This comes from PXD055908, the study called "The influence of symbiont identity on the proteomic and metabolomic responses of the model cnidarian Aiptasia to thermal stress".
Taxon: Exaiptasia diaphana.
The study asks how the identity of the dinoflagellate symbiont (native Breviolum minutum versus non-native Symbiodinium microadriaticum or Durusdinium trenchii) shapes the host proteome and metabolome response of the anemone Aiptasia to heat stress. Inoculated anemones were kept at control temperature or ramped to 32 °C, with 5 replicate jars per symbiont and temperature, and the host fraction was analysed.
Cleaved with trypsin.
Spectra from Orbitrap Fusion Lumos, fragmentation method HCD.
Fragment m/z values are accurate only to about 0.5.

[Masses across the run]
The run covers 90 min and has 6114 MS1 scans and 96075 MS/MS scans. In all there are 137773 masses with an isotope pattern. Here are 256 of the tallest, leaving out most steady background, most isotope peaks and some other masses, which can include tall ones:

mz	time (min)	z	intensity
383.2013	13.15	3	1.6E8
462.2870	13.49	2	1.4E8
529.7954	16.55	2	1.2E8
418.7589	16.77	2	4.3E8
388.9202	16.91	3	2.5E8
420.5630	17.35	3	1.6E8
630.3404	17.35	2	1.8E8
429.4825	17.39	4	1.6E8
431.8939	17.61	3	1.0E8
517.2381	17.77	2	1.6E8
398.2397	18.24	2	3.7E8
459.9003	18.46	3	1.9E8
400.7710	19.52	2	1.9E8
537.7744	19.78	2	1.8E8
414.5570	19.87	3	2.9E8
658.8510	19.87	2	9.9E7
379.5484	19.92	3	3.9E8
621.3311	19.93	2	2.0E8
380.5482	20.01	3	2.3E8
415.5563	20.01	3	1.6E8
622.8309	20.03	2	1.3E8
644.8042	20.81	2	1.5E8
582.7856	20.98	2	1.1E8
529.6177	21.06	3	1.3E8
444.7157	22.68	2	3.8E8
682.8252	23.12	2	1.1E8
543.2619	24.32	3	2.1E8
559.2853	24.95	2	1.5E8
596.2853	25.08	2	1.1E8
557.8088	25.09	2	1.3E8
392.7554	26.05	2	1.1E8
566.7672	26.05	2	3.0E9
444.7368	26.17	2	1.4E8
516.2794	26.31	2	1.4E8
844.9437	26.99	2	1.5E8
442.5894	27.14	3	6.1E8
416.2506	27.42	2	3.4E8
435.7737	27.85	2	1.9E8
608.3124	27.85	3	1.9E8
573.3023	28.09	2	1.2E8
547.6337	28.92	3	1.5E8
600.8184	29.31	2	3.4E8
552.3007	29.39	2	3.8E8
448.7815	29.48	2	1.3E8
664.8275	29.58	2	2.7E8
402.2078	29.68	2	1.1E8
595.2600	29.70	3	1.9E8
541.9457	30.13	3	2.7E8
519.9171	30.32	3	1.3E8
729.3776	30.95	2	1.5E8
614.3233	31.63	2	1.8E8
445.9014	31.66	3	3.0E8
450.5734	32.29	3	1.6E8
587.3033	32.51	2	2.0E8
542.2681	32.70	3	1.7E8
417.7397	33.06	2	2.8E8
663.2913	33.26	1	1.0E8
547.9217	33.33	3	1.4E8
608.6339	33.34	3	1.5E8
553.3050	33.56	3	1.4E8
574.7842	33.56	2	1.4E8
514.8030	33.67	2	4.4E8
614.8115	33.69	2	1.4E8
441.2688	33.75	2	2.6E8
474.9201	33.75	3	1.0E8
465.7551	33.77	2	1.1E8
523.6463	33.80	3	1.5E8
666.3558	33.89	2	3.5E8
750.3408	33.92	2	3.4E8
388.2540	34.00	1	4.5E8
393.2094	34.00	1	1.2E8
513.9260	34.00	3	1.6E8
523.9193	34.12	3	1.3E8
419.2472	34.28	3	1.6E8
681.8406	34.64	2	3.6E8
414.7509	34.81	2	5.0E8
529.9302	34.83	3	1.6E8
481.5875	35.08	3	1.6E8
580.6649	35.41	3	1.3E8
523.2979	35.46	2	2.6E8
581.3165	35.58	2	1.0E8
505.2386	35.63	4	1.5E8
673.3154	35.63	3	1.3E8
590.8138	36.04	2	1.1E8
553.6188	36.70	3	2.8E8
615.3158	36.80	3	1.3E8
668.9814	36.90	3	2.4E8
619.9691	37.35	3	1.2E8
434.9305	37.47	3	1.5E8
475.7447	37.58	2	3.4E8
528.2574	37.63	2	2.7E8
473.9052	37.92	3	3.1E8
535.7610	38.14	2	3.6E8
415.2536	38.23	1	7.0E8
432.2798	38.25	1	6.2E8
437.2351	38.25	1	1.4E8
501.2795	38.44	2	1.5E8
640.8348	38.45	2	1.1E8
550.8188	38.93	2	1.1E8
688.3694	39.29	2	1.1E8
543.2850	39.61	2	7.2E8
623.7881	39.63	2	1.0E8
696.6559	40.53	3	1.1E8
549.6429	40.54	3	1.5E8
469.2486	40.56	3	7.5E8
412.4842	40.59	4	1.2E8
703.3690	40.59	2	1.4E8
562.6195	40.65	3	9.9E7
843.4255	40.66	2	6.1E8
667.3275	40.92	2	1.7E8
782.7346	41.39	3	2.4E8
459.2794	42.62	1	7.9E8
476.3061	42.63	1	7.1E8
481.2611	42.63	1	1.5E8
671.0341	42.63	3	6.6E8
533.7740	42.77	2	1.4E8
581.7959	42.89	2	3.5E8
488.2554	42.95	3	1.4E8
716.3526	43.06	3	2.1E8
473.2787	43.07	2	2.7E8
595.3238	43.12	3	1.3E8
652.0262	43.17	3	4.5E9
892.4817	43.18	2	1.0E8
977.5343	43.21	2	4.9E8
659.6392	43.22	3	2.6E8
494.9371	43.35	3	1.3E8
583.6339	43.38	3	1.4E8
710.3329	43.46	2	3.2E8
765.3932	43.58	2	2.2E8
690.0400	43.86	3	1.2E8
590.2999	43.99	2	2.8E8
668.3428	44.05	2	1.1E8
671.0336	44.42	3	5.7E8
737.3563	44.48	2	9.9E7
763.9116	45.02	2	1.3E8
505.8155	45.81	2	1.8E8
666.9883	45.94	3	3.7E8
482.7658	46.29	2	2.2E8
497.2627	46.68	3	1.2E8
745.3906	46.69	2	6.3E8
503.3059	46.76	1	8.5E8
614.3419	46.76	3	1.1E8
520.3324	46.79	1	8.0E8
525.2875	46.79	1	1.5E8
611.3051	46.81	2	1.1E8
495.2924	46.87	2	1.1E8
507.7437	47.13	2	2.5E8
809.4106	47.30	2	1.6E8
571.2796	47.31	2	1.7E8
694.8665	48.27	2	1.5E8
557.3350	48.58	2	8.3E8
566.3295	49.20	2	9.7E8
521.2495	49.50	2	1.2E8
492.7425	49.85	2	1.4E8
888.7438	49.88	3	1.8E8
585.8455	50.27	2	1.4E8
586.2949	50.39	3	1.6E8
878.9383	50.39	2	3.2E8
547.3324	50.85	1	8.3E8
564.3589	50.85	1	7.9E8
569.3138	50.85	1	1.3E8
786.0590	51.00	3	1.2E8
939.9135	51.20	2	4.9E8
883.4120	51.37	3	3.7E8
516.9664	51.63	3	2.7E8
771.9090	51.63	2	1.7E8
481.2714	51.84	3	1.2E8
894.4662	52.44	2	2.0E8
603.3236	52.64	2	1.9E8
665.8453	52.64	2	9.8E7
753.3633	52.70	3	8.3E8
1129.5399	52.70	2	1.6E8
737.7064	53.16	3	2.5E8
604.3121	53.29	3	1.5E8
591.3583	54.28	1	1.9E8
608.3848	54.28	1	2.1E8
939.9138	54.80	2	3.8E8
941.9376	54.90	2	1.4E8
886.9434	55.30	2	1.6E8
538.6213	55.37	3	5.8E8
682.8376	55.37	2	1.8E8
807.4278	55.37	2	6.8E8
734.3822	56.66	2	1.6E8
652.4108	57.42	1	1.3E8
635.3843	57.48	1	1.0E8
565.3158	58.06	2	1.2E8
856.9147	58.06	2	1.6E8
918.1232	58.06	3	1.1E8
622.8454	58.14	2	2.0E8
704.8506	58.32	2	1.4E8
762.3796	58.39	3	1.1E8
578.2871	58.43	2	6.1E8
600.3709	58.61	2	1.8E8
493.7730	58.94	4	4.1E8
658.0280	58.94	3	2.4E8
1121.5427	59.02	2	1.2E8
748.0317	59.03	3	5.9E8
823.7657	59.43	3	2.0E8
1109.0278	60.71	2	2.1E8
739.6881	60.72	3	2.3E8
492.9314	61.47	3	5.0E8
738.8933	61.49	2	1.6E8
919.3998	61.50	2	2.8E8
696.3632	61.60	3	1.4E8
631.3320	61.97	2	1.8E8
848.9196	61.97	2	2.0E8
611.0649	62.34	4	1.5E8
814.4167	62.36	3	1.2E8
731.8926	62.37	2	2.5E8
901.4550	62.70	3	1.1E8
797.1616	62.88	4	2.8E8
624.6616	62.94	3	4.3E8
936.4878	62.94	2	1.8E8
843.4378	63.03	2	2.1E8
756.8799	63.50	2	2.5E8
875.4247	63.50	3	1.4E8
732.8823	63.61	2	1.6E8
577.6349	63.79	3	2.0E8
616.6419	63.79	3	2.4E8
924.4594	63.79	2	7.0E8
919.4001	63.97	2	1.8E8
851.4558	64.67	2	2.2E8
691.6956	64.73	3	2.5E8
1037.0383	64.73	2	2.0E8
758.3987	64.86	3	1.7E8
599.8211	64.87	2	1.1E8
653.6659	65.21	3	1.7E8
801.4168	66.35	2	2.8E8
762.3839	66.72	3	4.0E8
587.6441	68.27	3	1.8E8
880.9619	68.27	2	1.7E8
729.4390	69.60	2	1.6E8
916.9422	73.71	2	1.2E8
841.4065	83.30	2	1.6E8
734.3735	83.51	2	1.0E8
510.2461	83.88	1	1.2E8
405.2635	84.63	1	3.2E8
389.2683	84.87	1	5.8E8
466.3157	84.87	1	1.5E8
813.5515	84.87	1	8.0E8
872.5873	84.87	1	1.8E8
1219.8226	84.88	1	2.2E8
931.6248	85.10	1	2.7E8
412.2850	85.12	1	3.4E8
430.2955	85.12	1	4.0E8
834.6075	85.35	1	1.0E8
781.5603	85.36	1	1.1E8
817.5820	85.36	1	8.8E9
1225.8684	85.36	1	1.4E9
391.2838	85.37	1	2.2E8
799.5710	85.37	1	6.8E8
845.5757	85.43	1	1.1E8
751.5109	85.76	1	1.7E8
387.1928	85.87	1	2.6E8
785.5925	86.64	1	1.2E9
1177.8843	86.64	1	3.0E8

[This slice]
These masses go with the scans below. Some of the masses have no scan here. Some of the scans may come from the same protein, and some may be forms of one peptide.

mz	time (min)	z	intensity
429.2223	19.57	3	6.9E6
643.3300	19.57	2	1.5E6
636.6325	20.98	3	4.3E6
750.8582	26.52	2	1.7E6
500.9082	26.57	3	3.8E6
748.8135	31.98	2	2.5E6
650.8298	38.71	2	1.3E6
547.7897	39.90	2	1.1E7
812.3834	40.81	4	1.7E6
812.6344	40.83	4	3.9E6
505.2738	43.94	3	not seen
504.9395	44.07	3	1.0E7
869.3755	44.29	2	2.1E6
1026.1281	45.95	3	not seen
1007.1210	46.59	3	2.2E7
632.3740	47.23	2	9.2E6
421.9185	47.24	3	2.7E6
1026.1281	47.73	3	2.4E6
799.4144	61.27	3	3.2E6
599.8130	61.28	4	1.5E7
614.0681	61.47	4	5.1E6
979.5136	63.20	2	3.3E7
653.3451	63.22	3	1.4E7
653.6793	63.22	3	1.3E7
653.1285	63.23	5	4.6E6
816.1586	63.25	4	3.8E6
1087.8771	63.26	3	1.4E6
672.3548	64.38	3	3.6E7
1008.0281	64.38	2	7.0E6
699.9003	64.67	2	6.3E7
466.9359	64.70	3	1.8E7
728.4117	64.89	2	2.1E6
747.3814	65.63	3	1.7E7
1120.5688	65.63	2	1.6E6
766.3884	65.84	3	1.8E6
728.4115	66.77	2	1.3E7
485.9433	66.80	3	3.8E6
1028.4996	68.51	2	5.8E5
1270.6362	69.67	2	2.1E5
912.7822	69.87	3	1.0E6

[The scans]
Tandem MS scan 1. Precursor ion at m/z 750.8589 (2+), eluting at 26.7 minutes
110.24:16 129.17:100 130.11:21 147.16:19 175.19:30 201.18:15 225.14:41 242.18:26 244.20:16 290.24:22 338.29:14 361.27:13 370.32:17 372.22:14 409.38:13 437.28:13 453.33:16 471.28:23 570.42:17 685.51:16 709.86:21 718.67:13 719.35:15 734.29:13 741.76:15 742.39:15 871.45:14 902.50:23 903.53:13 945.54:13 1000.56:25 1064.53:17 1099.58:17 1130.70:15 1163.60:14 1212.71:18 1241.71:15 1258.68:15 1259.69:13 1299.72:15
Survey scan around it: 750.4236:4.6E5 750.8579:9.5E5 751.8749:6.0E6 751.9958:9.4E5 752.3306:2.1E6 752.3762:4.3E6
Annotated peaks: 175.19 y1 +R | 290.24 y2 +D | 361.27 y3 +A | 1064.53 y10 | 1163.60 y11 +V | 225.14 b2 +HS | 338.29 b3 +L | 437.28 b4 +V | 1258.68 y12-H2O | 734.29 b7-H2O | 409.38 a4 | 741.76 parent-H2O²⁺ | 1259.69 y12-H2O iso1
Match: HSLVEADVAAM(+15.99)ADR
Reliability: high

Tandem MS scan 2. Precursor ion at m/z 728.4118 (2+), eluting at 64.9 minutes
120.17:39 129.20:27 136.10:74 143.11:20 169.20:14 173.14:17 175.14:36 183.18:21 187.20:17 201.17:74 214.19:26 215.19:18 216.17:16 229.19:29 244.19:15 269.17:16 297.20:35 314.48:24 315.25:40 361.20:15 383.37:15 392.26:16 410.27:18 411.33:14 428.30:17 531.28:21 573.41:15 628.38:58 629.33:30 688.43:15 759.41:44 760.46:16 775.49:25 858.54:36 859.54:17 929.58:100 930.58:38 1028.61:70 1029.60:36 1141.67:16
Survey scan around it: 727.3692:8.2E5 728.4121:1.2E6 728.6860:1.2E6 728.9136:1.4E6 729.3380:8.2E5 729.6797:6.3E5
Annotated peaks: 175.14 y1 +R | 573.41 y4 +E(+57.02)LV | 688.43 y5 +D | 759.41 y6 +A | 858.54 y7 +V | 929.58 y8 +A | 1028.61 y9 +V | 1141.67 y10 +L | 214.19 b2 +VN | 315.25 b3 +T | 428.30 b4 +L | 297.20 b3-H2O | 410.27 b4-H2O | 760.46 y6 iso1 | 859.54 y7 iso1 | 930.58 y8 iso1 | 1029.60 y9 iso1
Match: VNTLVAVADE(+57.02)LVR
Reliability: moderate

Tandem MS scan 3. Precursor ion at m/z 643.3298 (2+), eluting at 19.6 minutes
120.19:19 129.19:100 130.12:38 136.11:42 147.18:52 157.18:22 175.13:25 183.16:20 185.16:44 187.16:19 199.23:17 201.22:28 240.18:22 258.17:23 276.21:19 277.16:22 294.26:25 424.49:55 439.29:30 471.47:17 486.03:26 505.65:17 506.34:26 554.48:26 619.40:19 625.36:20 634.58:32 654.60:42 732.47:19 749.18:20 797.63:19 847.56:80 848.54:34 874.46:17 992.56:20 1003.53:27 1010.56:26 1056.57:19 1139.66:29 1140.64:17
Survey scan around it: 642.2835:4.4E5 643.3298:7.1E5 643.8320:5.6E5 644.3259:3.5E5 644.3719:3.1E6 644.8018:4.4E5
Annotated peaks: 147.18 y1 +K | 439.29 y3 +YE | 554.48 y4 +D | 992.56 y8 | 294.26 b2 +HR | 506.34 b4 +PD | 619.40 b5 +L | 732.47 b6 +I | 847.56 b7 +D | 424.49 b7²⁺ | 1010.56 b8 +Y | 1139.66 b9 +E | 129.19 y1-H2O | 258.17 y2-H2O | 277.16 b2-NH3 | 276.21 y2 or b2-H2O | 634.58 parent-H2O²⁺ | 136.11 imm Y | 848.54 b7 iso1 | 1140.64 b9 iso1
Match: HRPDLIDYEK
Reliability: very high

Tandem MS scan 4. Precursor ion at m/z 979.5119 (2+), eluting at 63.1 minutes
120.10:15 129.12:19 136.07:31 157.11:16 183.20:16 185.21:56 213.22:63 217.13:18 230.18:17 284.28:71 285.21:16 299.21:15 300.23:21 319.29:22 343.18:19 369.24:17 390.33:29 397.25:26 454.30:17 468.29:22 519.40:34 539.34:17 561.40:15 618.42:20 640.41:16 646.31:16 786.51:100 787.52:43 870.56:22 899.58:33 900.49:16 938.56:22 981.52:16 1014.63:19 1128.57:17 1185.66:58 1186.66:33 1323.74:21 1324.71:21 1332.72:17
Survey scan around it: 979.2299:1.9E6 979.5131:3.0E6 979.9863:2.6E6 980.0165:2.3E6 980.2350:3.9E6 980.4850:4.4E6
Annotated peaks: 319.29 y3 +ATK | 390.33 y4 +A | 519.40 y5 +E | 618.42 y6 +V | 786.51 y8 +PA | 899.58 y9 +L | 1014.63 y10 +D | 1128.57 y11 +N | 1185.66 y12 +G | 1332.72 y13 +F | 213.22 b2 +LV | 284.28 b3 +A | 397.25 b4 +I | 129.12 y1-H2O | 230.18 y2-H2O | 1323.74 b13-NH3 | 185.21 a2 | 120.10 imm F | 787.52 y8 iso1 | 900.49 y9 iso1 | 1186.66 y12 iso1 | 1324.71 b13-NH3 iso1
Match: LVAIDNFGNDLPAVEAATK
Reliability: very high

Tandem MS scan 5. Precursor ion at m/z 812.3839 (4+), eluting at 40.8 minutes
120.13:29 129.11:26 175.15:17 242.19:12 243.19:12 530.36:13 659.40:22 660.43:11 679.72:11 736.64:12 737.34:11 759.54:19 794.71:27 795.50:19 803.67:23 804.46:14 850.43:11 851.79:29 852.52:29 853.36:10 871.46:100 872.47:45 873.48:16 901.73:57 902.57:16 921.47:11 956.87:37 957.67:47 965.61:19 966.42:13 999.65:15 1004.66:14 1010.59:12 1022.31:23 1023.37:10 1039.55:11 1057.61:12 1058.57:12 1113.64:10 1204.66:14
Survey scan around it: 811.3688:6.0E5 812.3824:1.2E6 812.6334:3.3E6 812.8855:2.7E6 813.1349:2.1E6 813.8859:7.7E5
Annotated peaks: 175.15 y1 +R | 530.36 y4 +NQI | 659.40 y5 +E | 871.46 y7 +PD | 999.65 y8 +K | 1113.64 y9 +N | 851.79 y14²⁺ | 901.73 y15²⁺ +V | 965.61 y16²⁺ +Q | 1022.31 y17²⁺ +L | 1057.61 b10 | 1204.66 b11 +F | 1039.55 b10-H2O | 1058.57 b19-H2O²⁺ | 120.13 imm F | 660.43 y5 iso1 | 872.47 y7 iso1
Match: VKSVNNQAESFLQVDDDDENKPDENQIR
Reliability: very high

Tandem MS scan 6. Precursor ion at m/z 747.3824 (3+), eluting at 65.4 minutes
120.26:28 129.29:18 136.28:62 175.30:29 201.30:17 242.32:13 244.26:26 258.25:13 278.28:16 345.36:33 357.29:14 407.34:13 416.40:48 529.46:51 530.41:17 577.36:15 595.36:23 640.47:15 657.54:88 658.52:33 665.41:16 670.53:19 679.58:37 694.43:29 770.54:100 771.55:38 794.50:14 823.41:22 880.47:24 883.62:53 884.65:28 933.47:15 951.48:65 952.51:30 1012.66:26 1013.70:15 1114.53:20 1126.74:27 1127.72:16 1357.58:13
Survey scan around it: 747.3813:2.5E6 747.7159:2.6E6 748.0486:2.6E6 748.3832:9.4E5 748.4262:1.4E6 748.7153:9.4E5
Annotated peaks: 175.30 y1 +R | 345.36 y3 +AV | 416.40 y4 +A | 529.46 y5 +L | 657.54 y6 +Q | 770.54 y7 +L | 883.62 y8 +L | 1012.66 y9 +E | 1126.74 y10 +N | 595.36 b5 | 694.43 b6 +V | 823.41 b7 +E | 880.47 b8 +G | 951.48 b9 +A | 1114.53 b10 +Y | 1357.58 b12 +NE | 679.58 b12²⁺ | 640.47 y6-NH3 | 577.36 b5-H2O | 933.47 b9-H2O | 670.53 b12-H2O²⁺ | 136.28 imm Y | 530.41 y5 iso1 | 658.52 y6 iso1 | 771.55 y7 iso1 | 884.65 y8 iso1 | 952.51 b9 iso1 | 1013.70 y9 iso1 | 1127.72 y10 iso1
Match: EHQAEVEGAYNELLQLAAVR
Reliability: very high

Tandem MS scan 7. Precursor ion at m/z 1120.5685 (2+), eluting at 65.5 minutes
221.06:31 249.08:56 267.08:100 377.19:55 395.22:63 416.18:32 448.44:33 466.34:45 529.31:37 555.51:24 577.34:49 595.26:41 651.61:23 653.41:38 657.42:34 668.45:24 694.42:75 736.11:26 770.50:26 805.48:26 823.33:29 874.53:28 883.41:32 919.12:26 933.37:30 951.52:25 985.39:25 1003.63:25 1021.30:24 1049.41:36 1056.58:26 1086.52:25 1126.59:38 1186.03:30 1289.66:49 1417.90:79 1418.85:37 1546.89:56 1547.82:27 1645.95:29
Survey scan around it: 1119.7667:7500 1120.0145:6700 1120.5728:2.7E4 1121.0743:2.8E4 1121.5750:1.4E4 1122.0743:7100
Same neutral mass as scan 6, in a different charge state and at about the same time. Recurring here: that scan's b7, b9, y4, y5, y6, y7, y8 and y10.
Annotated peaks: 416.18 y4 | 529.31 y5 +L | 657.42 y6 +Q | 770.50 y7 +L | 883.41 y8 +L | 1126.59 y10 +NE | 1289.66 y11 +Y | 1417.90 y13 +GA | 1546.89 y14 +E | 1645.95 y15 +V | 267.08 b2 +EH | 395.22 b3 +Q | 466.34 b4 +A | 595.26 b5 +E | 694.42 b6 +V | 823.33 b7 +E | 951.52 b9 +GA | 736.11 b13²⁺ | 249.08 b2-H2O | 377.19 b3-H2O | 577.34 b5-H2O | 805.48 b7-H2O | 933.37 b9-H2O | 1086.52 a10 | 1418.85 y13 iso1 | 1547.82 y14 iso1
Match: EHQAEVEGAYNELLQLAAVR
Reliability: very high

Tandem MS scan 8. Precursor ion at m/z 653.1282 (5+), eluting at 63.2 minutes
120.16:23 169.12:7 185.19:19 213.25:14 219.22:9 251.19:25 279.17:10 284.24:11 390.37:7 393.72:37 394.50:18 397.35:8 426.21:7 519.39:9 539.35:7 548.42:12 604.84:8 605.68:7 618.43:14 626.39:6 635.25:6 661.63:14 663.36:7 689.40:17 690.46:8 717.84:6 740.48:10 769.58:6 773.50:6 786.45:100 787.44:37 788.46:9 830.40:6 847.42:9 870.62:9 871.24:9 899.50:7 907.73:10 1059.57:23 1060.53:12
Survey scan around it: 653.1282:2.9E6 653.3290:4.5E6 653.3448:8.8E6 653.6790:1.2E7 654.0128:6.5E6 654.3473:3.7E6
Annotated peaks: 548.42 y9²⁺ | 604.84 y10²⁺ +L | 661.63 y11²⁺ +I | 769.58 y20³⁺ | 279.17 b2 +DY | 426.21 b3 +F | 635.25 b5-H2O | 251.19 a2 | 740.48 y6 or b6 | 120.16 imm F
Match: DYFVQSTDYGHDLNTAIILLNKHEAVER
Reliability: high

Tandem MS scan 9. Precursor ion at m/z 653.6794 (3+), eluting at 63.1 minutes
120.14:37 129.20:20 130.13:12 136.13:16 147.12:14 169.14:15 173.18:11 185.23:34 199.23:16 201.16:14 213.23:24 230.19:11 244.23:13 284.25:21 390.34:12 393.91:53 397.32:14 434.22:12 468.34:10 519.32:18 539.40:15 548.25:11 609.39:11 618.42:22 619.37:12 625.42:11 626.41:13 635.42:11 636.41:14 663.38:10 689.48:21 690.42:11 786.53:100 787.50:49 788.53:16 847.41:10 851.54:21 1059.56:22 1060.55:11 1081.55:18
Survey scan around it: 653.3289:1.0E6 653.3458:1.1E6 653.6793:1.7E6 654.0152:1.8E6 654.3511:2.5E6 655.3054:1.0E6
Annotated peaks: 147.12 y1 +K | 390.34 y4 +AAT | 519.32 y5 +E | 618.42 y6 +V | 689.48 y7 +A | 786.53 y8 +P | 393.91 y8²⁺ | 213.23 b2 +LV | 284.25 b3 +A | 397.32 b4 +I | 199.23 b4²⁺ | 626.41 b6 +DN | 1059.56 b10 | 635.42 b12²⁺ +LP | 129.20 y1-H2O | 230.19 y2-H2O | 609.39 b6-NH3 | 185.23 a2 | 120.14 imm F | 690.42 y7 iso1 | 787.50 y8 iso1 | 1060.55 b10 iso1
Match: LVAIDNFGNDLPAVEAATK isolated at M+1
Reliability: very high

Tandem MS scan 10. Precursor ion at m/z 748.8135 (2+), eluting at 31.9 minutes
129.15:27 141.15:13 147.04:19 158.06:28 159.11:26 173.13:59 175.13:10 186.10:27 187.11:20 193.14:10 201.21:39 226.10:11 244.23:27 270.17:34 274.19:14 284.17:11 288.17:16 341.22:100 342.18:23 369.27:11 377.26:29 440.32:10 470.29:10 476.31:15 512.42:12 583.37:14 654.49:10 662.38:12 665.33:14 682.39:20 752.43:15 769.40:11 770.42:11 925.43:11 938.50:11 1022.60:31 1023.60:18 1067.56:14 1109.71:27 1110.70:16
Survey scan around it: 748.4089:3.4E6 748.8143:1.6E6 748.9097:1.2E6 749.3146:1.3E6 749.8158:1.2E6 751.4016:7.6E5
Annotated peaks: 147.04 y1 +K | 377.26 y3 +TE | 476.31 y4 +V | 662.38 y5 +W | 938.50 y7 +EM(+15.99) | 1067.56 y8 +E | 186.10 b2 +NA | 129.15 y1-H2O | 284.17 b3-NH3 | 158.06 a2 | 159.11 imm W
Match: NADEEEM(+15.99)WVTEK
Reliability: very high

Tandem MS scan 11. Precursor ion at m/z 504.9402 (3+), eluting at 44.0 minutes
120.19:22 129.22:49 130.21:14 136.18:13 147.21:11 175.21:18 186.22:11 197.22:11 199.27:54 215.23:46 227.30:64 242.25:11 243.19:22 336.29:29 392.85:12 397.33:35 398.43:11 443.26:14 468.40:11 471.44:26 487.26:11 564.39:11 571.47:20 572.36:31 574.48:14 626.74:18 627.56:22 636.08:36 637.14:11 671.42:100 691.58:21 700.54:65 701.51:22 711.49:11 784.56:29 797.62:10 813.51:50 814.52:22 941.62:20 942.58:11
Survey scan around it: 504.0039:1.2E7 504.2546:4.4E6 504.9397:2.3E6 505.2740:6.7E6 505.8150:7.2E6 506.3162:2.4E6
Annotated peaks: 175.21 y1 +R | 571.47 y9²⁺ | 636.08 y10²⁺ +E | 243.19 b2 +LE | 691.58 y11-H2O²⁺ | 215.23 a2 | 471.44 y7²⁺ or b8²⁺ | 572.36 y4 or b5 | 813.51 y6 or b7 | 941.62 y7 or b8 | 120.19 imm F | 136.18 imm Y
Match: LEESLKLQSFYR
Reliability: very high

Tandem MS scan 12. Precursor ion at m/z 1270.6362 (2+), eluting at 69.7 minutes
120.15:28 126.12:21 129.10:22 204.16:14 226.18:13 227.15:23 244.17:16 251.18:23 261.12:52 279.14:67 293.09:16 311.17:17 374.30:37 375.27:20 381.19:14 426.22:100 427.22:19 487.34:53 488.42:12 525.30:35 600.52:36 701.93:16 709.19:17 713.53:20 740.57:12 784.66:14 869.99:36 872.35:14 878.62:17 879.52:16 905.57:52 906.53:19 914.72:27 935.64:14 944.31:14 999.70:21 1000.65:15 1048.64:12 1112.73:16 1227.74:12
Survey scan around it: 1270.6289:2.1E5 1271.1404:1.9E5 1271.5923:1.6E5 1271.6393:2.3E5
Annotated peaks: 374.30 y3 +LNK | 487.34 y4 +L | 600.52 y5 +I | 713.53 y6 +I | 784.66 y7 +A | 999.70 y9 +NT | 1112.73 y10 +L | 1227.74 y11 +D | 279.14 b2 +DY | 426.22 b3 +F | 525.30 b4 +V | 129.10 y1-H2O | 244.17 y2-NH3 | 935.64 y17-H2O²⁺ | 251.18 a2 | 261.12 y2 or b2-H2O | 120.15 imm F | 427.22 b3 iso1 | 488.42 y4 iso1 | 1000.65 y9 iso1
Match: DYFVQSTDYGHDLNTAIILLNK
Reliability: very high

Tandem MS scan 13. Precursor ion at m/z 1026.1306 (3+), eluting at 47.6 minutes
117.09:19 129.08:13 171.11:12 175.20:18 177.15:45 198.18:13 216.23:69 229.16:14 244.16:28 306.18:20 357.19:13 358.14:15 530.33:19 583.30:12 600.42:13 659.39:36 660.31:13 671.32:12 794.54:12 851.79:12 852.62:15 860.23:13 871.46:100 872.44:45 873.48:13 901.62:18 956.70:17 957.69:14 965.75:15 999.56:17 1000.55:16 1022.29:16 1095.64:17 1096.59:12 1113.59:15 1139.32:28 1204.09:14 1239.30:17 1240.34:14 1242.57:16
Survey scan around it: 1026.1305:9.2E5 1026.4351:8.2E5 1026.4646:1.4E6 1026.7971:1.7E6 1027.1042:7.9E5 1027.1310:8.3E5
Against scan 5, this peptide measures about 170.14 Da lighter. Recurring here: scan 5's y4, y5, y7, y8, y9, y15²⁺, y16²⁺ and y17²⁺.
Annotated peaks: 175.20 y1 +R | 530.33 y4 +NQI | 659.39 y5 +E | 871.46 y7 +PD | 999.56 y8 +K | 1113.59 y9 +N | 1242.57 y10 +E | 794.54 y13²⁺ +DDD | 901.62 y15²⁺ +VD | 965.75 y16²⁺ +Q | 1022.29 y17²⁺ +L | 1095.64 y18²⁺ +F | 1139.32 y19²⁺ +S | 1239.30 y21²⁺ +AE | 244.16 b2 +(+57.02)-SV | 358.14 b3 +N | 600.42 b5 +NQ | 671.32 b6 +A | 583.30 b5-NH3 | 117.09 a1 | 216.23 a2 | 660.31 y5 iso1 | 872.44 y7 iso1
Match: (+57.02)-SVNNQAESFLQVDDDDENKPDENQIR
Reliability: low

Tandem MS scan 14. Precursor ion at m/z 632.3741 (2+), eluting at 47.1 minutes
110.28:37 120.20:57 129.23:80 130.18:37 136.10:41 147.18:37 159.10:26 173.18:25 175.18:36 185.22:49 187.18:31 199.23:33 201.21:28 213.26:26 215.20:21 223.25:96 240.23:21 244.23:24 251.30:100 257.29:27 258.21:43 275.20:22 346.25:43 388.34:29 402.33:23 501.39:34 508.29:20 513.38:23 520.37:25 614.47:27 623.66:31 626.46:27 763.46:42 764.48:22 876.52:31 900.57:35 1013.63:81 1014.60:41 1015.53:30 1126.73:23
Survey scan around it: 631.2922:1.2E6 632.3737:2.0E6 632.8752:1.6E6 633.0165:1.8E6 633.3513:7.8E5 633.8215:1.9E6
Annotated peaks: 147.18 y1 +K | 275.20 y2 +Q | 388.34 y3 +L | 501.39 y4 +L | 900.57 y8 | 1013.63 y9 +L | 1126.73 y10 +L | 251.30 b2 +HL | 520.37 b5 +LGV | 763.46 b7 +QD | 876.52 b8 +L | 129.23 y1-H2O | 257.29 y2-H2O | 258.21 y2-NH3 | 346.25 b3-H2O | 223.25 a2 | 623.66 parent-H2O²⁺ | 764.48 b7 iso1 | 1014.60 y9 iso1
Match: HLLGVQDLLQK
Reliability: very high

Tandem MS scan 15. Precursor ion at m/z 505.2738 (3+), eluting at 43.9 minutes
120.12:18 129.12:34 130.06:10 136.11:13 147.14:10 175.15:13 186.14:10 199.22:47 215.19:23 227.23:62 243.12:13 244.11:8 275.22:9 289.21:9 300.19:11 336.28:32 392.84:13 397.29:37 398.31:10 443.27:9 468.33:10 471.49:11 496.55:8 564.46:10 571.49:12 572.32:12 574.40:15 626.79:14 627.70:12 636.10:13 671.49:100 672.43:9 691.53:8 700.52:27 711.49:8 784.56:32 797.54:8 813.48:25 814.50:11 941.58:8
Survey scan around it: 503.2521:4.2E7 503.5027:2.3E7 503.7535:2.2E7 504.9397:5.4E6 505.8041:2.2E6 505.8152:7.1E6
Annotated peaks: 175.15 y1 +R | 571.49 y9²⁺ | 636.10 y10²⁺ +E | 243.12 b2 +LE | 468.33 y3-NH3 | 691.53 y11-H2O²⁺ | 215.19 a2 | 471.49 y7²⁺ or b8²⁺ | 572.32 y4 or b5 | 813.48 y6 or b7 | 941.58 y7 or b8 | 120.12 imm F | 136.11 imm Y
Match: LEESLKLQSFYR isolated at M+1
Reliability: very high

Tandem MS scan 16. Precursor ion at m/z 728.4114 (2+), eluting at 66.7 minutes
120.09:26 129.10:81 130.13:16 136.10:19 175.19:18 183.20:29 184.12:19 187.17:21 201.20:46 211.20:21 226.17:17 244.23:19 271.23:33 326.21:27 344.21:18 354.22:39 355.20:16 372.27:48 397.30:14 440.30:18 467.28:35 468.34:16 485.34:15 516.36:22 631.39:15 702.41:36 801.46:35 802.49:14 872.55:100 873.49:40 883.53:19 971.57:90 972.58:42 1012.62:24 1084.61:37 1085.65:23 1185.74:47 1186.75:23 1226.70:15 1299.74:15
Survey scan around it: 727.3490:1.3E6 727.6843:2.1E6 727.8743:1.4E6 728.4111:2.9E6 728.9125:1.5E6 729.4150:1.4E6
Annotated peaks: 175.19 y1 +R | 516.36 y4 +ELV | 631.39 y5 +D | 702.41 y6 +A | 801.46 y7 +V | 872.55 y8 +A | 971.57 y9 +V | 1084.61 y10 +L | 1185.74 y11 +T | 1299.74 y12 +N | 271.23 b2 +(+57.02)-VN | 372.27 b3 +T | 485.34 b4 +L | 354.22 b3-H2O | 467.28 b4-H2O | 129.10 a1 | 344.21 a3 | 802.49 y7 iso1 | 873.49 y8 iso1 | 972.58 y9 iso1 | 1085.65 y10 iso1 | 1186.75 y11 iso1
Match: (+57.02)-VNTLVAVADELVR
Reliability: high

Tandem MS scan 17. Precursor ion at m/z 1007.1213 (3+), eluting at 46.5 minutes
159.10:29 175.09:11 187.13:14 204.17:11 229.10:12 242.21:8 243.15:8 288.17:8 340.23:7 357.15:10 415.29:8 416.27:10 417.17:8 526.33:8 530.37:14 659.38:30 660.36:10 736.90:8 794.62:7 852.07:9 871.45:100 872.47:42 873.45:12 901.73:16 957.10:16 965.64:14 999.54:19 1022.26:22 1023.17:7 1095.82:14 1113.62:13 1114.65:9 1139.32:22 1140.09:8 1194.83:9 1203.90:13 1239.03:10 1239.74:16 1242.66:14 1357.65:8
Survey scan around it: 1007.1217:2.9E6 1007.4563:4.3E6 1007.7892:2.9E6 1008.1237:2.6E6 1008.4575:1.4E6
Relative to scan 5, the neutral mass is about 227.16 Da lighter. The peaks in common include that scan's y4, y5, y7, y8, y9, y14²⁺, y16²⁺ and y17²⁺.
Annotated peaks: 175.09 y1 +R | 288.17 y2 +I | 416.27 y3 +Q | 530.37 y4 +N | 659.38 y5 +E | 871.45 y7 +PD | 999.54 y8 +K | 1113.62 y9 +N | 1242.66 y10 +E | 1357.65 y11 +D | 736.90 y12²⁺ +D | 794.62 y13²⁺ +D | 852.07 y14²⁺ +D | 965.64 y16²⁺ +QV | 1022.26 y17²⁺ +L | 1095.82 y18²⁺ +F | 1139.32 y19²⁺ +S | 1203.90 y20²⁺ +E | 1239.03 y21²⁺ +A | 187.13 b2 +SV | 415.29 b4 +NN | 526.33 b5-NH3 | 159.10 a2 | 660.36 y5 iso1 | 872.47 y7 iso1 | 1114.65 y9 iso1
Match: SVNNQAESFLQVDDDDENKPDENQIR
Reliability: very high

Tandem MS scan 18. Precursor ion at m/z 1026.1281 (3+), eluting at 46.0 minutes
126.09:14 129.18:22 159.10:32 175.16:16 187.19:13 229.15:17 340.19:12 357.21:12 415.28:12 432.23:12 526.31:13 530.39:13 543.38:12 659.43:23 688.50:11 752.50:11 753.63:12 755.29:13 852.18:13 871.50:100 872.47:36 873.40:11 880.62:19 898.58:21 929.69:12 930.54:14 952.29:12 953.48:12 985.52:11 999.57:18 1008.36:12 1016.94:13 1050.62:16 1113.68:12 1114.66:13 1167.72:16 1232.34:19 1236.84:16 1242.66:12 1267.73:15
Annotated peaks: 175.16 y1 +R | 530.39 y4 +NQI | 659.43 y5 +E | 871.50 y7 +PD | 999.57 y8 +K | 1113.68 y9 +N | 1242.66 y10 +E | 880.62 y14²⁺ | 1050.62 y17²⁺ +LQV | 1167.72 y19²⁺ +SF | 1232.34 y20²⁺ +E | 1267.73 y21²⁺ +A | 187.19 b2 +SV | 415.28 b4 +NN | 543.38 b5 +Q | 526.31 b5-NH3 | 159.10 a2 | 872.47 y7 iso1
Match: SVNNQAESFLQVDDDD(+57.02)ENKPDENQIR
Reliability: very low
Alternative assignments: SVNNQAESFLQVDDD(+57.02)DENKPDENQIR [very low]; SVNNQAESFLQVD(+57.02)DDDENKPDENQIR [very low]; SVNNQAESFLQVDD(+57.02)DDENKPDENQIR [very low]
The doubt is over which residue is modified.

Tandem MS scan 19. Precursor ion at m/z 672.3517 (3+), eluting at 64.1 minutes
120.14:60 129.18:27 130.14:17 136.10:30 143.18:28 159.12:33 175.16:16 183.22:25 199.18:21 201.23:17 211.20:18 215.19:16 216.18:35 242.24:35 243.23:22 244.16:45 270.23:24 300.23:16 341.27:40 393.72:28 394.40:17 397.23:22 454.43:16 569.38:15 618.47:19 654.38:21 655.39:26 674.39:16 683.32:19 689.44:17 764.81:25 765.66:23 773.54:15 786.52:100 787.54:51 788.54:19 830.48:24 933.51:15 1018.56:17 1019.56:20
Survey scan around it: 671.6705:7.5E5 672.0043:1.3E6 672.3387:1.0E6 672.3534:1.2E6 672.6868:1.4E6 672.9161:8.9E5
Against scan 4, this peptide measures about 57.02 Da heavier. The peaks in common include scan 4's y6 and y8. Shifted by that mass: that scan's b2 to 270.23, b3 to 341.27, b4 to 454.43.
Annotated peaks: 618.47 y6 | 689.44 y7 +A | 786.52 y8 +P | 393.72 y8²⁺ | 270.23 b2 +(+57.02)-LV | 341.27 b3 +A | 454.43 b4 +I | 569.38 b5 +D | 683.32 b6 +N | 830.48 b7 +F | 129.18 y1-H2O | 143.18 a1 | 242.24 a2 | 120.14 imm F | 787.54 y8 iso1
Match: (+57.02)-LVAIDNFGNDLPAVEAATK
Reliability: moderate

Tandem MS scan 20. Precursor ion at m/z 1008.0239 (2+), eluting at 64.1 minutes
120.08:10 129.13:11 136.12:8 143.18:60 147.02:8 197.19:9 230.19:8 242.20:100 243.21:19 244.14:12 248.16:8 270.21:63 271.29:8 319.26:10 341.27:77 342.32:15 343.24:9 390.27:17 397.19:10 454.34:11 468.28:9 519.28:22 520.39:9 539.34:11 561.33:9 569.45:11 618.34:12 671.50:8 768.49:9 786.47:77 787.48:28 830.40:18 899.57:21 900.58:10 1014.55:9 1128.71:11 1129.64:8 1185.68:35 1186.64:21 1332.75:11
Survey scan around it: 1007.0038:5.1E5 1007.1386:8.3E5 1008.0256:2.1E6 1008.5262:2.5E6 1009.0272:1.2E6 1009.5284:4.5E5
Relative to scan 4, the neutral mass is about 57.02 Da heavier. Shared peaks include that scan's y5, y6, y8, y9, y10, y11, y12 and y13. Moved by the same mass: scan 4's b2 to 270.21, b3 to 341.27, b4 to 454.34.
Annotated peaks: 147.02 y1 +K | 248.16 y2 +T | 319.26 y3 +A | 390.27 y4 +A | 519.28 y5 +E | 618.34 y6 +V | 786.47 y8 +PA | 899.57 y9 +L | 1014.55 y10 +D | 1128.71 y11 +N | 1185.68 y12 +G | 1332.75 y13 +F | 270.21 b2 +(+57.02)-LV | 341.27 b3 +A | 454.34 b4 +I | 569.45 b5 +D | 830.40 b7 +NF | 129.13 y1-H2O | 230.19 y2-H2O | 671.50 y7-H2O | 768.49 y8-H2O | 143.18 a1 | 242.20 a2 | 120.08 imm F | 520.39 y5 iso1 | 787.48 y8 iso1 | 900.58 y9 iso1 | 1129.64 y11 iso1 | 1186.64 y12 iso1
Match: (+57.02)-LVAIDNFGNDLPAVEAATK
Reliability: moderate

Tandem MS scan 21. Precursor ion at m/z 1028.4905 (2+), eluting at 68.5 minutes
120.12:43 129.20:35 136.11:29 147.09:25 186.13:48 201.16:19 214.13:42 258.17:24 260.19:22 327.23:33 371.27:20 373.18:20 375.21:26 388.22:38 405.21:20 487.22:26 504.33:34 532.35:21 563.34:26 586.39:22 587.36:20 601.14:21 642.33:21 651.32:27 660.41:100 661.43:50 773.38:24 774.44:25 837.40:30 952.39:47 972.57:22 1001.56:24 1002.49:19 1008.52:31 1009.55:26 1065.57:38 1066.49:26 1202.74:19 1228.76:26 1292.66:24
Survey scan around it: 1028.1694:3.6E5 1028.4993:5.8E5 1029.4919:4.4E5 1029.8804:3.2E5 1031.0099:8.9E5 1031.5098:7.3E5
Annotated peaks: 147.09 y1 +K | 260.19 y2 +I | 504.33 y4 +DE | 837.40 y6 +WM(+15.99) | 952.39 y7 +D | 1065.57 y8 +I | 1292.66 y10 +NI | 375.21 b3 +VFQ | 129.20 y1-H2O | 371.27 y3-H2O | 487.22 b4-NH3 or y4-NH3 | 651.32 y5 or b5 | 120.12 imm F | 1066.49 y8 iso1
Match: VFQEM(+15.99)INIIDWM(+15.99)DEIK
Reliability: very high

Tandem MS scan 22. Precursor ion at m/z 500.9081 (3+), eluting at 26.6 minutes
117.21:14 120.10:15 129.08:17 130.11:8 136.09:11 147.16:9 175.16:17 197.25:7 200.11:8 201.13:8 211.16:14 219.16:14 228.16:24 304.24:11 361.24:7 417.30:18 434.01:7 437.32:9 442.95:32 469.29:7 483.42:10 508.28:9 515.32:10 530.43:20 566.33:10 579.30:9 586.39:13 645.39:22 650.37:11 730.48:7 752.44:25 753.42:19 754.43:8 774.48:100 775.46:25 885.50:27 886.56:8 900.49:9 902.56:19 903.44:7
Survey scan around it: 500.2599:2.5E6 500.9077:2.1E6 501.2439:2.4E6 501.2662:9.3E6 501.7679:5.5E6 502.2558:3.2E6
Same neutral mass as scan 1, at another charge and at about the same time. The peaks in common include that scan's b4, y1 and y3.
Annotated peaks: 175.16 y1 +R | 361.24 y3 +AD | 508.28 y4 +M(+15.99) | 579.30 y5 +A | 650.37 y6 +A | 437.32 b4 | 219.16 b4²⁺ | 566.33 b5 +E | 752.44 b7 +AD | 417.30 b8-H2O²⁺ | 197.25 a2
Match: HSLVEADVAAM(+15.99)ADR
Reliability: very high

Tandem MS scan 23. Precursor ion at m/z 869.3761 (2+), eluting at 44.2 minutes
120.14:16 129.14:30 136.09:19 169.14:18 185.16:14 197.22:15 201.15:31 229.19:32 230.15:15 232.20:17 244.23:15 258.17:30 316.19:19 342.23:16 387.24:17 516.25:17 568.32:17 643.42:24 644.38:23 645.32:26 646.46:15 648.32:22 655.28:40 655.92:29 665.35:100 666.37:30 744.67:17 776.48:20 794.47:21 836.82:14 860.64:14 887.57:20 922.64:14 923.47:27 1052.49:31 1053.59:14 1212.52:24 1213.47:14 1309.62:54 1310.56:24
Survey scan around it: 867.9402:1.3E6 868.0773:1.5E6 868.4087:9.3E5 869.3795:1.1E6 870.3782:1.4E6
Annotated peaks: 568.32 y4 | 665.35 y5 +P | 794.47 y6 +E | 923.47 y7 +E | 1052.49 y8 +E | 1212.52 y9 +C(+57.02) | 1309.62 y10 +P | 655.28 y10²⁺ | 229.19 b2 +LD | 342.23 b3 +I | 129.14 y1-H2O | 648.32 y5-NH3 | 776.48 y6-H2O | 201.15 a2 | 860.64 parent-H2O²⁺ | 120.14 imm F | 666.37 y5 iso1 | 1053.59 y8 iso1 | 1213.47 y9 iso1 | 1310.56 y10 iso1
Match: LDISPC(+57.02)EEEPC(+57.02)NFK
Reliability: very high

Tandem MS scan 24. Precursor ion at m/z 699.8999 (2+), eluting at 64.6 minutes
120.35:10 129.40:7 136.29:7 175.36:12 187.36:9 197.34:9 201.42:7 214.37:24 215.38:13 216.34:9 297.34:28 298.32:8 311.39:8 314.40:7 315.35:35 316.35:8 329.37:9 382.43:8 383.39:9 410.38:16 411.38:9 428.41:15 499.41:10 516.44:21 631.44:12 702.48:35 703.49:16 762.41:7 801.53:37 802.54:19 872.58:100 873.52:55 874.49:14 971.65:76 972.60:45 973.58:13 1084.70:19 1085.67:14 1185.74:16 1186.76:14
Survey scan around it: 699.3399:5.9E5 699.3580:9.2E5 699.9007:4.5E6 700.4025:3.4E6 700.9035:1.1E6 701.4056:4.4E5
Against scan 16, the neutral mass is about 57.02 Da lighter. The peaks in common include scan 16's y4, y5, y6, y7, y8, y9, y10 and y11. Moved by the same mass: scan 16's b2 to 214.37, b3 to 315.35, b4 to 428.41.
Annotated peaks: 175.36 y1 +R | 516.44 y4 +ELV | 631.44 y5 +D | 702.48 y6 +A | 801.53 y7 +V | 872.58 y8 +A | 971.65 y9 +V | 1084.70 y10 +L | 1185.74 y11 +T | 214.37 b2 +VN | 315.35 b3 +T | 428.41 b4 +L | 297.34 b3-H2O | 410.38 b4-H2O | 499.41 a5 or y4-NH3 | 703.49 y6 iso1 | 802.54 y7 iso1 | 873.52 y8 iso1 | 972.60 y9 iso1 | 1085.67 y10 iso1 | 1186.76 y11 iso1
Match: VNTLVAVADELVR
Reliability: very high

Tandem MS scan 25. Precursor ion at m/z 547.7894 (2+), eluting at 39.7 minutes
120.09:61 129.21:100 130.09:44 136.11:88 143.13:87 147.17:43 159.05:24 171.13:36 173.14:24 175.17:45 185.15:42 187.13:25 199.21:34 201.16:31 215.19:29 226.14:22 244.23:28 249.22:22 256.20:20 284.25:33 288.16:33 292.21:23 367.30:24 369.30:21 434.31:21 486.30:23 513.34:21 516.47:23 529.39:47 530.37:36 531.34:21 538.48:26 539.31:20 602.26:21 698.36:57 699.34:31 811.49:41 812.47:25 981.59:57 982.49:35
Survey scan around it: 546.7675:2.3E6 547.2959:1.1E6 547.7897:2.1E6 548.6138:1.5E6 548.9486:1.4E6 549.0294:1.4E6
Annotated peaks: 147.17 y1 +K | 367.30 y3 +YG | 698.36 y6 +SED | 811.49 y7 +L | 981.59 y9 +GL | 171.13 b2 +IG | 284.25 b3 +L | 129.21 y1-H2O | 187.13 y2-NH3 | 143.13 a2 | 256.20 a3 | 369.30 a4 | 136.11 imm Y | 699.34 y6 iso1 | 812.47 y7 iso1 | 982.49 y9 iso1
Match: IGLLSEDYGK
Reliability: very high

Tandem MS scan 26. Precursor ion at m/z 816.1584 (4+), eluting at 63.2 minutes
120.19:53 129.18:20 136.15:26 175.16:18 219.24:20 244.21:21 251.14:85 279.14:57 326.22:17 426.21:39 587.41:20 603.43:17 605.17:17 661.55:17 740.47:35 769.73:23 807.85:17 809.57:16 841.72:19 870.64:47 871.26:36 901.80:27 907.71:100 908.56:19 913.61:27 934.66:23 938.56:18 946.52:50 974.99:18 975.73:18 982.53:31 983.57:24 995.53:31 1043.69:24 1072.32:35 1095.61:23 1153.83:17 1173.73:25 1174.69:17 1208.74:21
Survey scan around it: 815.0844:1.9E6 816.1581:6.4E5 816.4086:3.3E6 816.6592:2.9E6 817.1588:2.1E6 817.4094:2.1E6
The same neutral mass as scan 8, at another charge and at about the same time. The peaks in common include that scan's b2, b3, y10²⁺, y11²⁺ and y20³⁺.
Annotated peaks: 175.16 y1 +R | 603.43 y5 | 740.47 y6 +H | 982.53 y8 +NK | 1095.61 y9 +L | 1208.74 y10 +L | 605.17 y10²⁺ | 661.55 y11²⁺ +I | 974.99 y17²⁺ | 1043.69 y18²⁺ +H | 1072.32 y19²⁺ +G | 1153.83 y20²⁺ +Y | 769.73 y20³⁺ | 807.85 y21³⁺ +D | 946.52 y25³⁺ | 995.53 y26³⁺ +F | 279.14 b2 +DY | 426.21 b3 +F | 251.14 a2 | 841.72 y22³⁺ or b22³⁺ | 120.19 imm F | 136.15 imm Y | 983.57 y8 iso1
Match: DYFVQSTDYGHDLNTAIILLNKHEAVER
Reliability: very high

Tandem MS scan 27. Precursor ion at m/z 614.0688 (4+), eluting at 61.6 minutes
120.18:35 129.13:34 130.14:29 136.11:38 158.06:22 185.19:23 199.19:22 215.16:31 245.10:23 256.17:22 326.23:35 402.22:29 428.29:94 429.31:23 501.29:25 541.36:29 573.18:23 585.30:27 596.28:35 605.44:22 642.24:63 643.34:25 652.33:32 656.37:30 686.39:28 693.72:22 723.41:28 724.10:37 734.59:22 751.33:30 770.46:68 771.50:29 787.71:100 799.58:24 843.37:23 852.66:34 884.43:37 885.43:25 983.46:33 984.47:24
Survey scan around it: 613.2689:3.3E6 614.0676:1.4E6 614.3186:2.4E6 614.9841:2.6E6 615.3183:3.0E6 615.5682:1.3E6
Annotated peaks: 501.29 y4 | 585.30 y10²⁺ | 642.24 y11²⁺ +N | 428.29 y11³⁺ | 787.71 y14²⁺ +GAY | 652.33 b5 | 751.33 b6 +V | 158.06 y1-NH3 | 723.41 y12²⁺ or a6 | 136.11 imm Y
Match: EH(+57.02)QAEVEGAYNELLQLAAVRR
Reliability: very low

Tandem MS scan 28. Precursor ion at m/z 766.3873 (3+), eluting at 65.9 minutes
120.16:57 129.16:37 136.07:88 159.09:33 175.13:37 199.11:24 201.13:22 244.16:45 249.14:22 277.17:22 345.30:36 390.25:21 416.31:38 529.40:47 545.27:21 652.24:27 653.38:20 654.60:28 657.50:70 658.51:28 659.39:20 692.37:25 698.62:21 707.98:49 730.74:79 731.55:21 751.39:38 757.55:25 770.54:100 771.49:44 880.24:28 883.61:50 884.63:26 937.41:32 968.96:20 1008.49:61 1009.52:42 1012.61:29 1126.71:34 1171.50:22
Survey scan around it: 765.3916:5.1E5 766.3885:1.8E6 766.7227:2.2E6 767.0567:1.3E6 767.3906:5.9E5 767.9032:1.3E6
Annotated peaks: 175.13 y1 +R | 345.30 y3 +AV | 416.31 y4 +A | 529.40 y5 +L | 657.50 y6 +Q | 770.54 y7 +L | 883.61 y8 +L | 1012.61 y9 +E | 1126.71 y10 +N | 652.24 b5 | 751.39 b6 +V | 937.41 b8 +EG | 1008.49 b9 +A | 1171.50 b10 +Y | 707.98 b12²⁺ +NE | 136.07 imm Y | 658.51 y6 iso1 | 771.49 y7 iso1 | 884.63 y8 iso1 | 1009.52 b9 iso1
Match: EH(+57.02)QAEVEGAYNELLQLAAVR
Reliability: very low
Alternative assignments: EHQAE(+57.02)VEGAYNELLQLAAVR [very low]
The doubt is over which residue is modified.

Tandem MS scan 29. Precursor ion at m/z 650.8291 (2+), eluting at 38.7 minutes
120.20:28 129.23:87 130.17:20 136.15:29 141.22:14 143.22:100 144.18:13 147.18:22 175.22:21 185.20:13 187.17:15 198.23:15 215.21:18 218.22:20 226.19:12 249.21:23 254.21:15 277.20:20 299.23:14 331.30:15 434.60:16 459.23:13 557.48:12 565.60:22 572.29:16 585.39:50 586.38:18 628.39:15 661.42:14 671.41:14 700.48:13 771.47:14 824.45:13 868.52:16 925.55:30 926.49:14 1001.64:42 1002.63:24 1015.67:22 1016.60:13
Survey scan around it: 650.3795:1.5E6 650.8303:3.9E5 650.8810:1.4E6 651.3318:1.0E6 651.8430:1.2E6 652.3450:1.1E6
Annotated peaks: 175.22 y1 +R | 585.39 y5 | 700.48 y6 +D | 771.47 y7 +A | 868.52 y8 +P | 925.55 y9 +G | 277.20 b2 +EF | 249.21 a2 | 120.20 imm F | 926.49 y9 iso1
Match: EFVGPADPEIAR
Reliability: very high

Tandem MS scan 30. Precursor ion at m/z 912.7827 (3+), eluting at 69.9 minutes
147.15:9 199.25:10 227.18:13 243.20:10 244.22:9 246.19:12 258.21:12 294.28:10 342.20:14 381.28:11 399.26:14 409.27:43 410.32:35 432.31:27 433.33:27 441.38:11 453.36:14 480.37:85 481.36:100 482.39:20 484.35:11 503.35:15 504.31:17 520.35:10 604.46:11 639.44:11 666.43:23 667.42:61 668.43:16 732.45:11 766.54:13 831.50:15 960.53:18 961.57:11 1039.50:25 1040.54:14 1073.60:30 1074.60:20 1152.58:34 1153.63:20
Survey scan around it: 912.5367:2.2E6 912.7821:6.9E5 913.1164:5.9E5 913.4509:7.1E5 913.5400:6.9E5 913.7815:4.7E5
Annotated peaks: 147.15 y1 +K | 294.28 y2 +F | 441.38 y3 +F | 604.46 y4 +Y | 732.45 y5 +Q | 831.50 y6 +V | 960.53 y7 +E | 1073.60 y8 +L | 1039.50 b9 | 520.35 b9²⁺ | 1152.58 b10 +L | 409.27 b4-H2O | 399.26 a4 | 961.57 y7 iso1 | 1040.54 b9 iso1 | 1074.60 y8 iso1 | 1153.63 b10 iso1
Match: IQNAVHC(+57.02)TDLPEDGILEVQYFFK
Reliability: high

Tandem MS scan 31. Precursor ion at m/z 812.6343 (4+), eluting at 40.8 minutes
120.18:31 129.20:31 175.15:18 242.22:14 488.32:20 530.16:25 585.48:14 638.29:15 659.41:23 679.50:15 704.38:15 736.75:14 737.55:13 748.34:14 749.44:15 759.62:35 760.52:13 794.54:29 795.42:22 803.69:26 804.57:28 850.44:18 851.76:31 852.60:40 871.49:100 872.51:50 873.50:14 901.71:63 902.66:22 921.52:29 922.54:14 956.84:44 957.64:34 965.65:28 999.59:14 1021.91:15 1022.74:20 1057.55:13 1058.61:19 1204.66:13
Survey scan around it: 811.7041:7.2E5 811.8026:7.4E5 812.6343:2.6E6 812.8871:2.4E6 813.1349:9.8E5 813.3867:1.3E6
Annotated peaks: 175.15 y1 +R | 530.16 y4 +NQI | 659.41 y5 +E | 871.49 y7 +PD | 999.59 y8 +K | 679.50 y11²⁺ +DEN | 794.54 y13²⁺ +DD | 851.76 y14²⁺ +D | 901.71 y15²⁺ +V | 965.65 y16²⁺ +Q | 1021.91 y17²⁺ +L | 1057.55 b10 | 1204.66 b11 +F | 1058.61 b19-H2O²⁺ | 120.18 imm F | 872.51 y7 iso1
Match: VKSVNNQAESFLQVDDDDENKPDENQIR isolated at M+1
Reliability: very high

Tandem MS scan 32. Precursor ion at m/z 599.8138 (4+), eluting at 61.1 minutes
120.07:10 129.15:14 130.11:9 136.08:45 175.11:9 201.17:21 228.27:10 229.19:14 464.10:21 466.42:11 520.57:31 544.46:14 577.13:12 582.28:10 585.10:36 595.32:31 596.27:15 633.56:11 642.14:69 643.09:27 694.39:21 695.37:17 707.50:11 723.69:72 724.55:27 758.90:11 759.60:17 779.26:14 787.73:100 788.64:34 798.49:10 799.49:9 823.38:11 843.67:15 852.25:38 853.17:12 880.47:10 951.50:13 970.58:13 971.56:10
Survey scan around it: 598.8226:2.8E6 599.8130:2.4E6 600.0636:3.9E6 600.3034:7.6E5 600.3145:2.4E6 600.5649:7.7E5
Against scan 6, this peptide measures about 156.10 Da heavier. Recurring here: scan 6's b5, b6, b7, b8, b9 and y1.
Annotated peaks: 175.11 y1 +R | 464.10 y8²⁺ | 520.57 y9²⁺ +L | 585.10 y10²⁺ +E | 642.14 y11²⁺ +N | 723.69 y12²⁺ +Y | 758.90 y13²⁺ +A | 787.73 y14²⁺ +G | 852.25 y15²⁺ +E | 466.42 b4 | 595.32 b5 +E | 694.39 b6 +V | 823.38 b7 +E | 880.47 b8 +G | 951.50 b9 +A | 136.08 imm Y | 596.27 b5 iso1
Match: EHQAEVEGAYNELLQLAAVRR
Reliability: very high

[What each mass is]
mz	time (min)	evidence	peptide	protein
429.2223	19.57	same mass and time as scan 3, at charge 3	HRPDLIDYEK	Spectrin beta chain (A0A913X4F3)
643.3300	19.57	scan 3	HRPDLIDYEK	Spectrin beta chain (A0A913X4F3)
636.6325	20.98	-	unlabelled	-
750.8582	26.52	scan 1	HSLVEADVAAM(+15.99)ADR	Spectrin beta chain (A0A913X4F3)
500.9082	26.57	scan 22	HSLVEADVAAM(+15.99)ADR	Spectrin beta chain (A0A913X4F3)
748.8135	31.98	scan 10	NADEEEM(+15.99)WVTEK	Spectrin beta chain (A0A913X4F3)
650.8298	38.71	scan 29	EFVGPADPEIAR	DM10 domain-containing protein (A0A913X9M4)
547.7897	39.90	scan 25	IGLLSEDYGK	Spectrin beta chain (A0A913X4F3)
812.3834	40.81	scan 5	VKSVNNQAESFLQVDDDDENKPDENQIR	Spectrin beta chain (A0A913X4F3)
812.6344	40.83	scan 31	VKSVNNQAESFLQVDDDDENKPDENQIR isolated at M+1	Spectrin beta chain (A0A913X4F3)
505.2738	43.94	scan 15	LEESLKLQSFYR isolated at M+1	Spectrin beta chain (A0A913X4F3)
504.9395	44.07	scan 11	LEESLKLQSFYR	Spectrin beta chain (A0A913X4F3)
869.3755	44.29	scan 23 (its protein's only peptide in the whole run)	LDISPC(+57.02)EEEPC(+57.02)NFK	MD-2-related lipid-recognition domain-containing protein (A0A913XCH1) (rests on one peptide)
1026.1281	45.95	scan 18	SVNNQAESFLQVDDDD(+57.02)ENKPDENQIR (only a guess)	Spectrin beta chain (A0A913X4F3), if the peptide is right
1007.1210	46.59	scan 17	SVNNQAESFLQVDDDDENKPDENQIR	Spectrin beta chain (A0A913X4F3)
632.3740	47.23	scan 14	HLLGVQDLLQK	Spectrin beta chain (A0A913X4F3)
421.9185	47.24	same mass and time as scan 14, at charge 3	HLLGVQDLLQK	Spectrin beta chain (A0A913X4F3)
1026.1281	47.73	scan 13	(+57.02)-SVNNQAESFLQVDDDDENKPDENQIR (uncertain)	Spectrin beta chain (A0A913X4F3), if the peptide is right
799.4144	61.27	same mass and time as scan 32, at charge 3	EHQAEVEGAYNELLQLAAVRR	Spectrin beta chain (A0A913X4F3)
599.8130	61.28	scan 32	EHQAEVEGAYNELLQLAAVRR	Spectrin beta chain (A0A913X4F3)
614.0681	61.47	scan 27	EH(+57.02)QAEVEGAYNELLQLAAVRR (only a guess)	Spectrin beta chain (A0A913X4F3), if the peptide is right
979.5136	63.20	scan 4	LVAIDNFGNDLPAVEAATK	Spectrin beta chain (A0A913X4F3)
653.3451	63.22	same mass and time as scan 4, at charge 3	LVAIDNFGNDLPAVEAATK	Spectrin beta chain (A0A913X4F3)
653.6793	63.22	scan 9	LVAIDNFGNDLPAVEAATK isolated at M+1	Spectrin beta chain (A0A913X4F3)
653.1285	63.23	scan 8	DYFVQSTDYGHDLNTAIILLNKHEAVER	Spectrin beta chain (A0A913X4F3)
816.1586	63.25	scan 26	DYFVQSTDYGHDLNTAIILLNKHEAVER	Spectrin beta chain (A0A913X4F3)
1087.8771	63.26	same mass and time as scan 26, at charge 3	DYFVQSTDYGHDLNTAIILLNKHEAVER	Spectrin beta chain (A0A913X4F3)
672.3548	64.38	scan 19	(+57.02)-LVAIDNFGNDLPAVEAATK (uncertain)	Spectrin beta chain (A0A913X4F3), if the peptide is right
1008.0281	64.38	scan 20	(+57.02)-LVAIDNFGNDLPAVEAATK (uncertain)	Spectrin beta chain (A0A913X4F3), if the peptide is right
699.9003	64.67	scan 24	VNTLVAVADELVR	Spectrin beta chain (A0A913X4F3)
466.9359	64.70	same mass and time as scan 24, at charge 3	VNTLVAVADELVR	Spectrin beta chain (A0A913X4F3)
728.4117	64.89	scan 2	VNTLVAVADE(+57.02)LVR (uncertain)	Spectrin beta chain (A0A913X4F3), if the peptide is right
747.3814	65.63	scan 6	EHQAEVEGAYNELLQLAAVR	Spectrin beta chain (A0A913X4F3)
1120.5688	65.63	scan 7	EHQAEVEGAYNELLQLAAVR	Spectrin beta chain (A0A913X4F3)
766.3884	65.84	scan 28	EH(+57.02)QAEVEGAYNELLQLAAVR (only a guess)	Spectrin beta chain (A0A913X4F3), if the peptide is right
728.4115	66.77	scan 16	(+57.02)-VNTLVAVADELVR	Spectrin beta chain (A0A913X4F3)
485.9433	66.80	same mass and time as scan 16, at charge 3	(+57.02)-VNTLVAVADELVR	Spectrin beta chain (A0A913X4F3)
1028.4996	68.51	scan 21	VFQEM(+15.99)INIIDWM(+15.99)DEIK	Spectrin beta chain (A0A913X4F3)
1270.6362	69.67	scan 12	DYFVQSTDYGHDLNTAIILLNK	Spectrin beta chain (A0A913X4F3)
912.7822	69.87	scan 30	IQNAVHC(+57.02)TDLPEDGILEVQYFFK	DM10 domain-containing protein (A0A913X9M4)

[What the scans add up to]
- Scans 1, 3, 4, 5, 6, 7, 8, 9, 10, 11, 12, 14, 15, 16, 17, 21, 22, 24, 25, 26, 31 and 32: 15 peptides of Spectrin beta chain (A0A913X4F3). These scans cover residues 252-261, 481-499, 515-527, 570-669 and 672-723 of its 2353 residues. Scans 2, 13, 18, 19, 20, 27 and 28 may belong here too.
- Scans 29 and 30: 2 peptides of DM10 domain-containing protein (A0A913X9M4). These scans cover residues 280-291 and 307-329 of its 333 residues.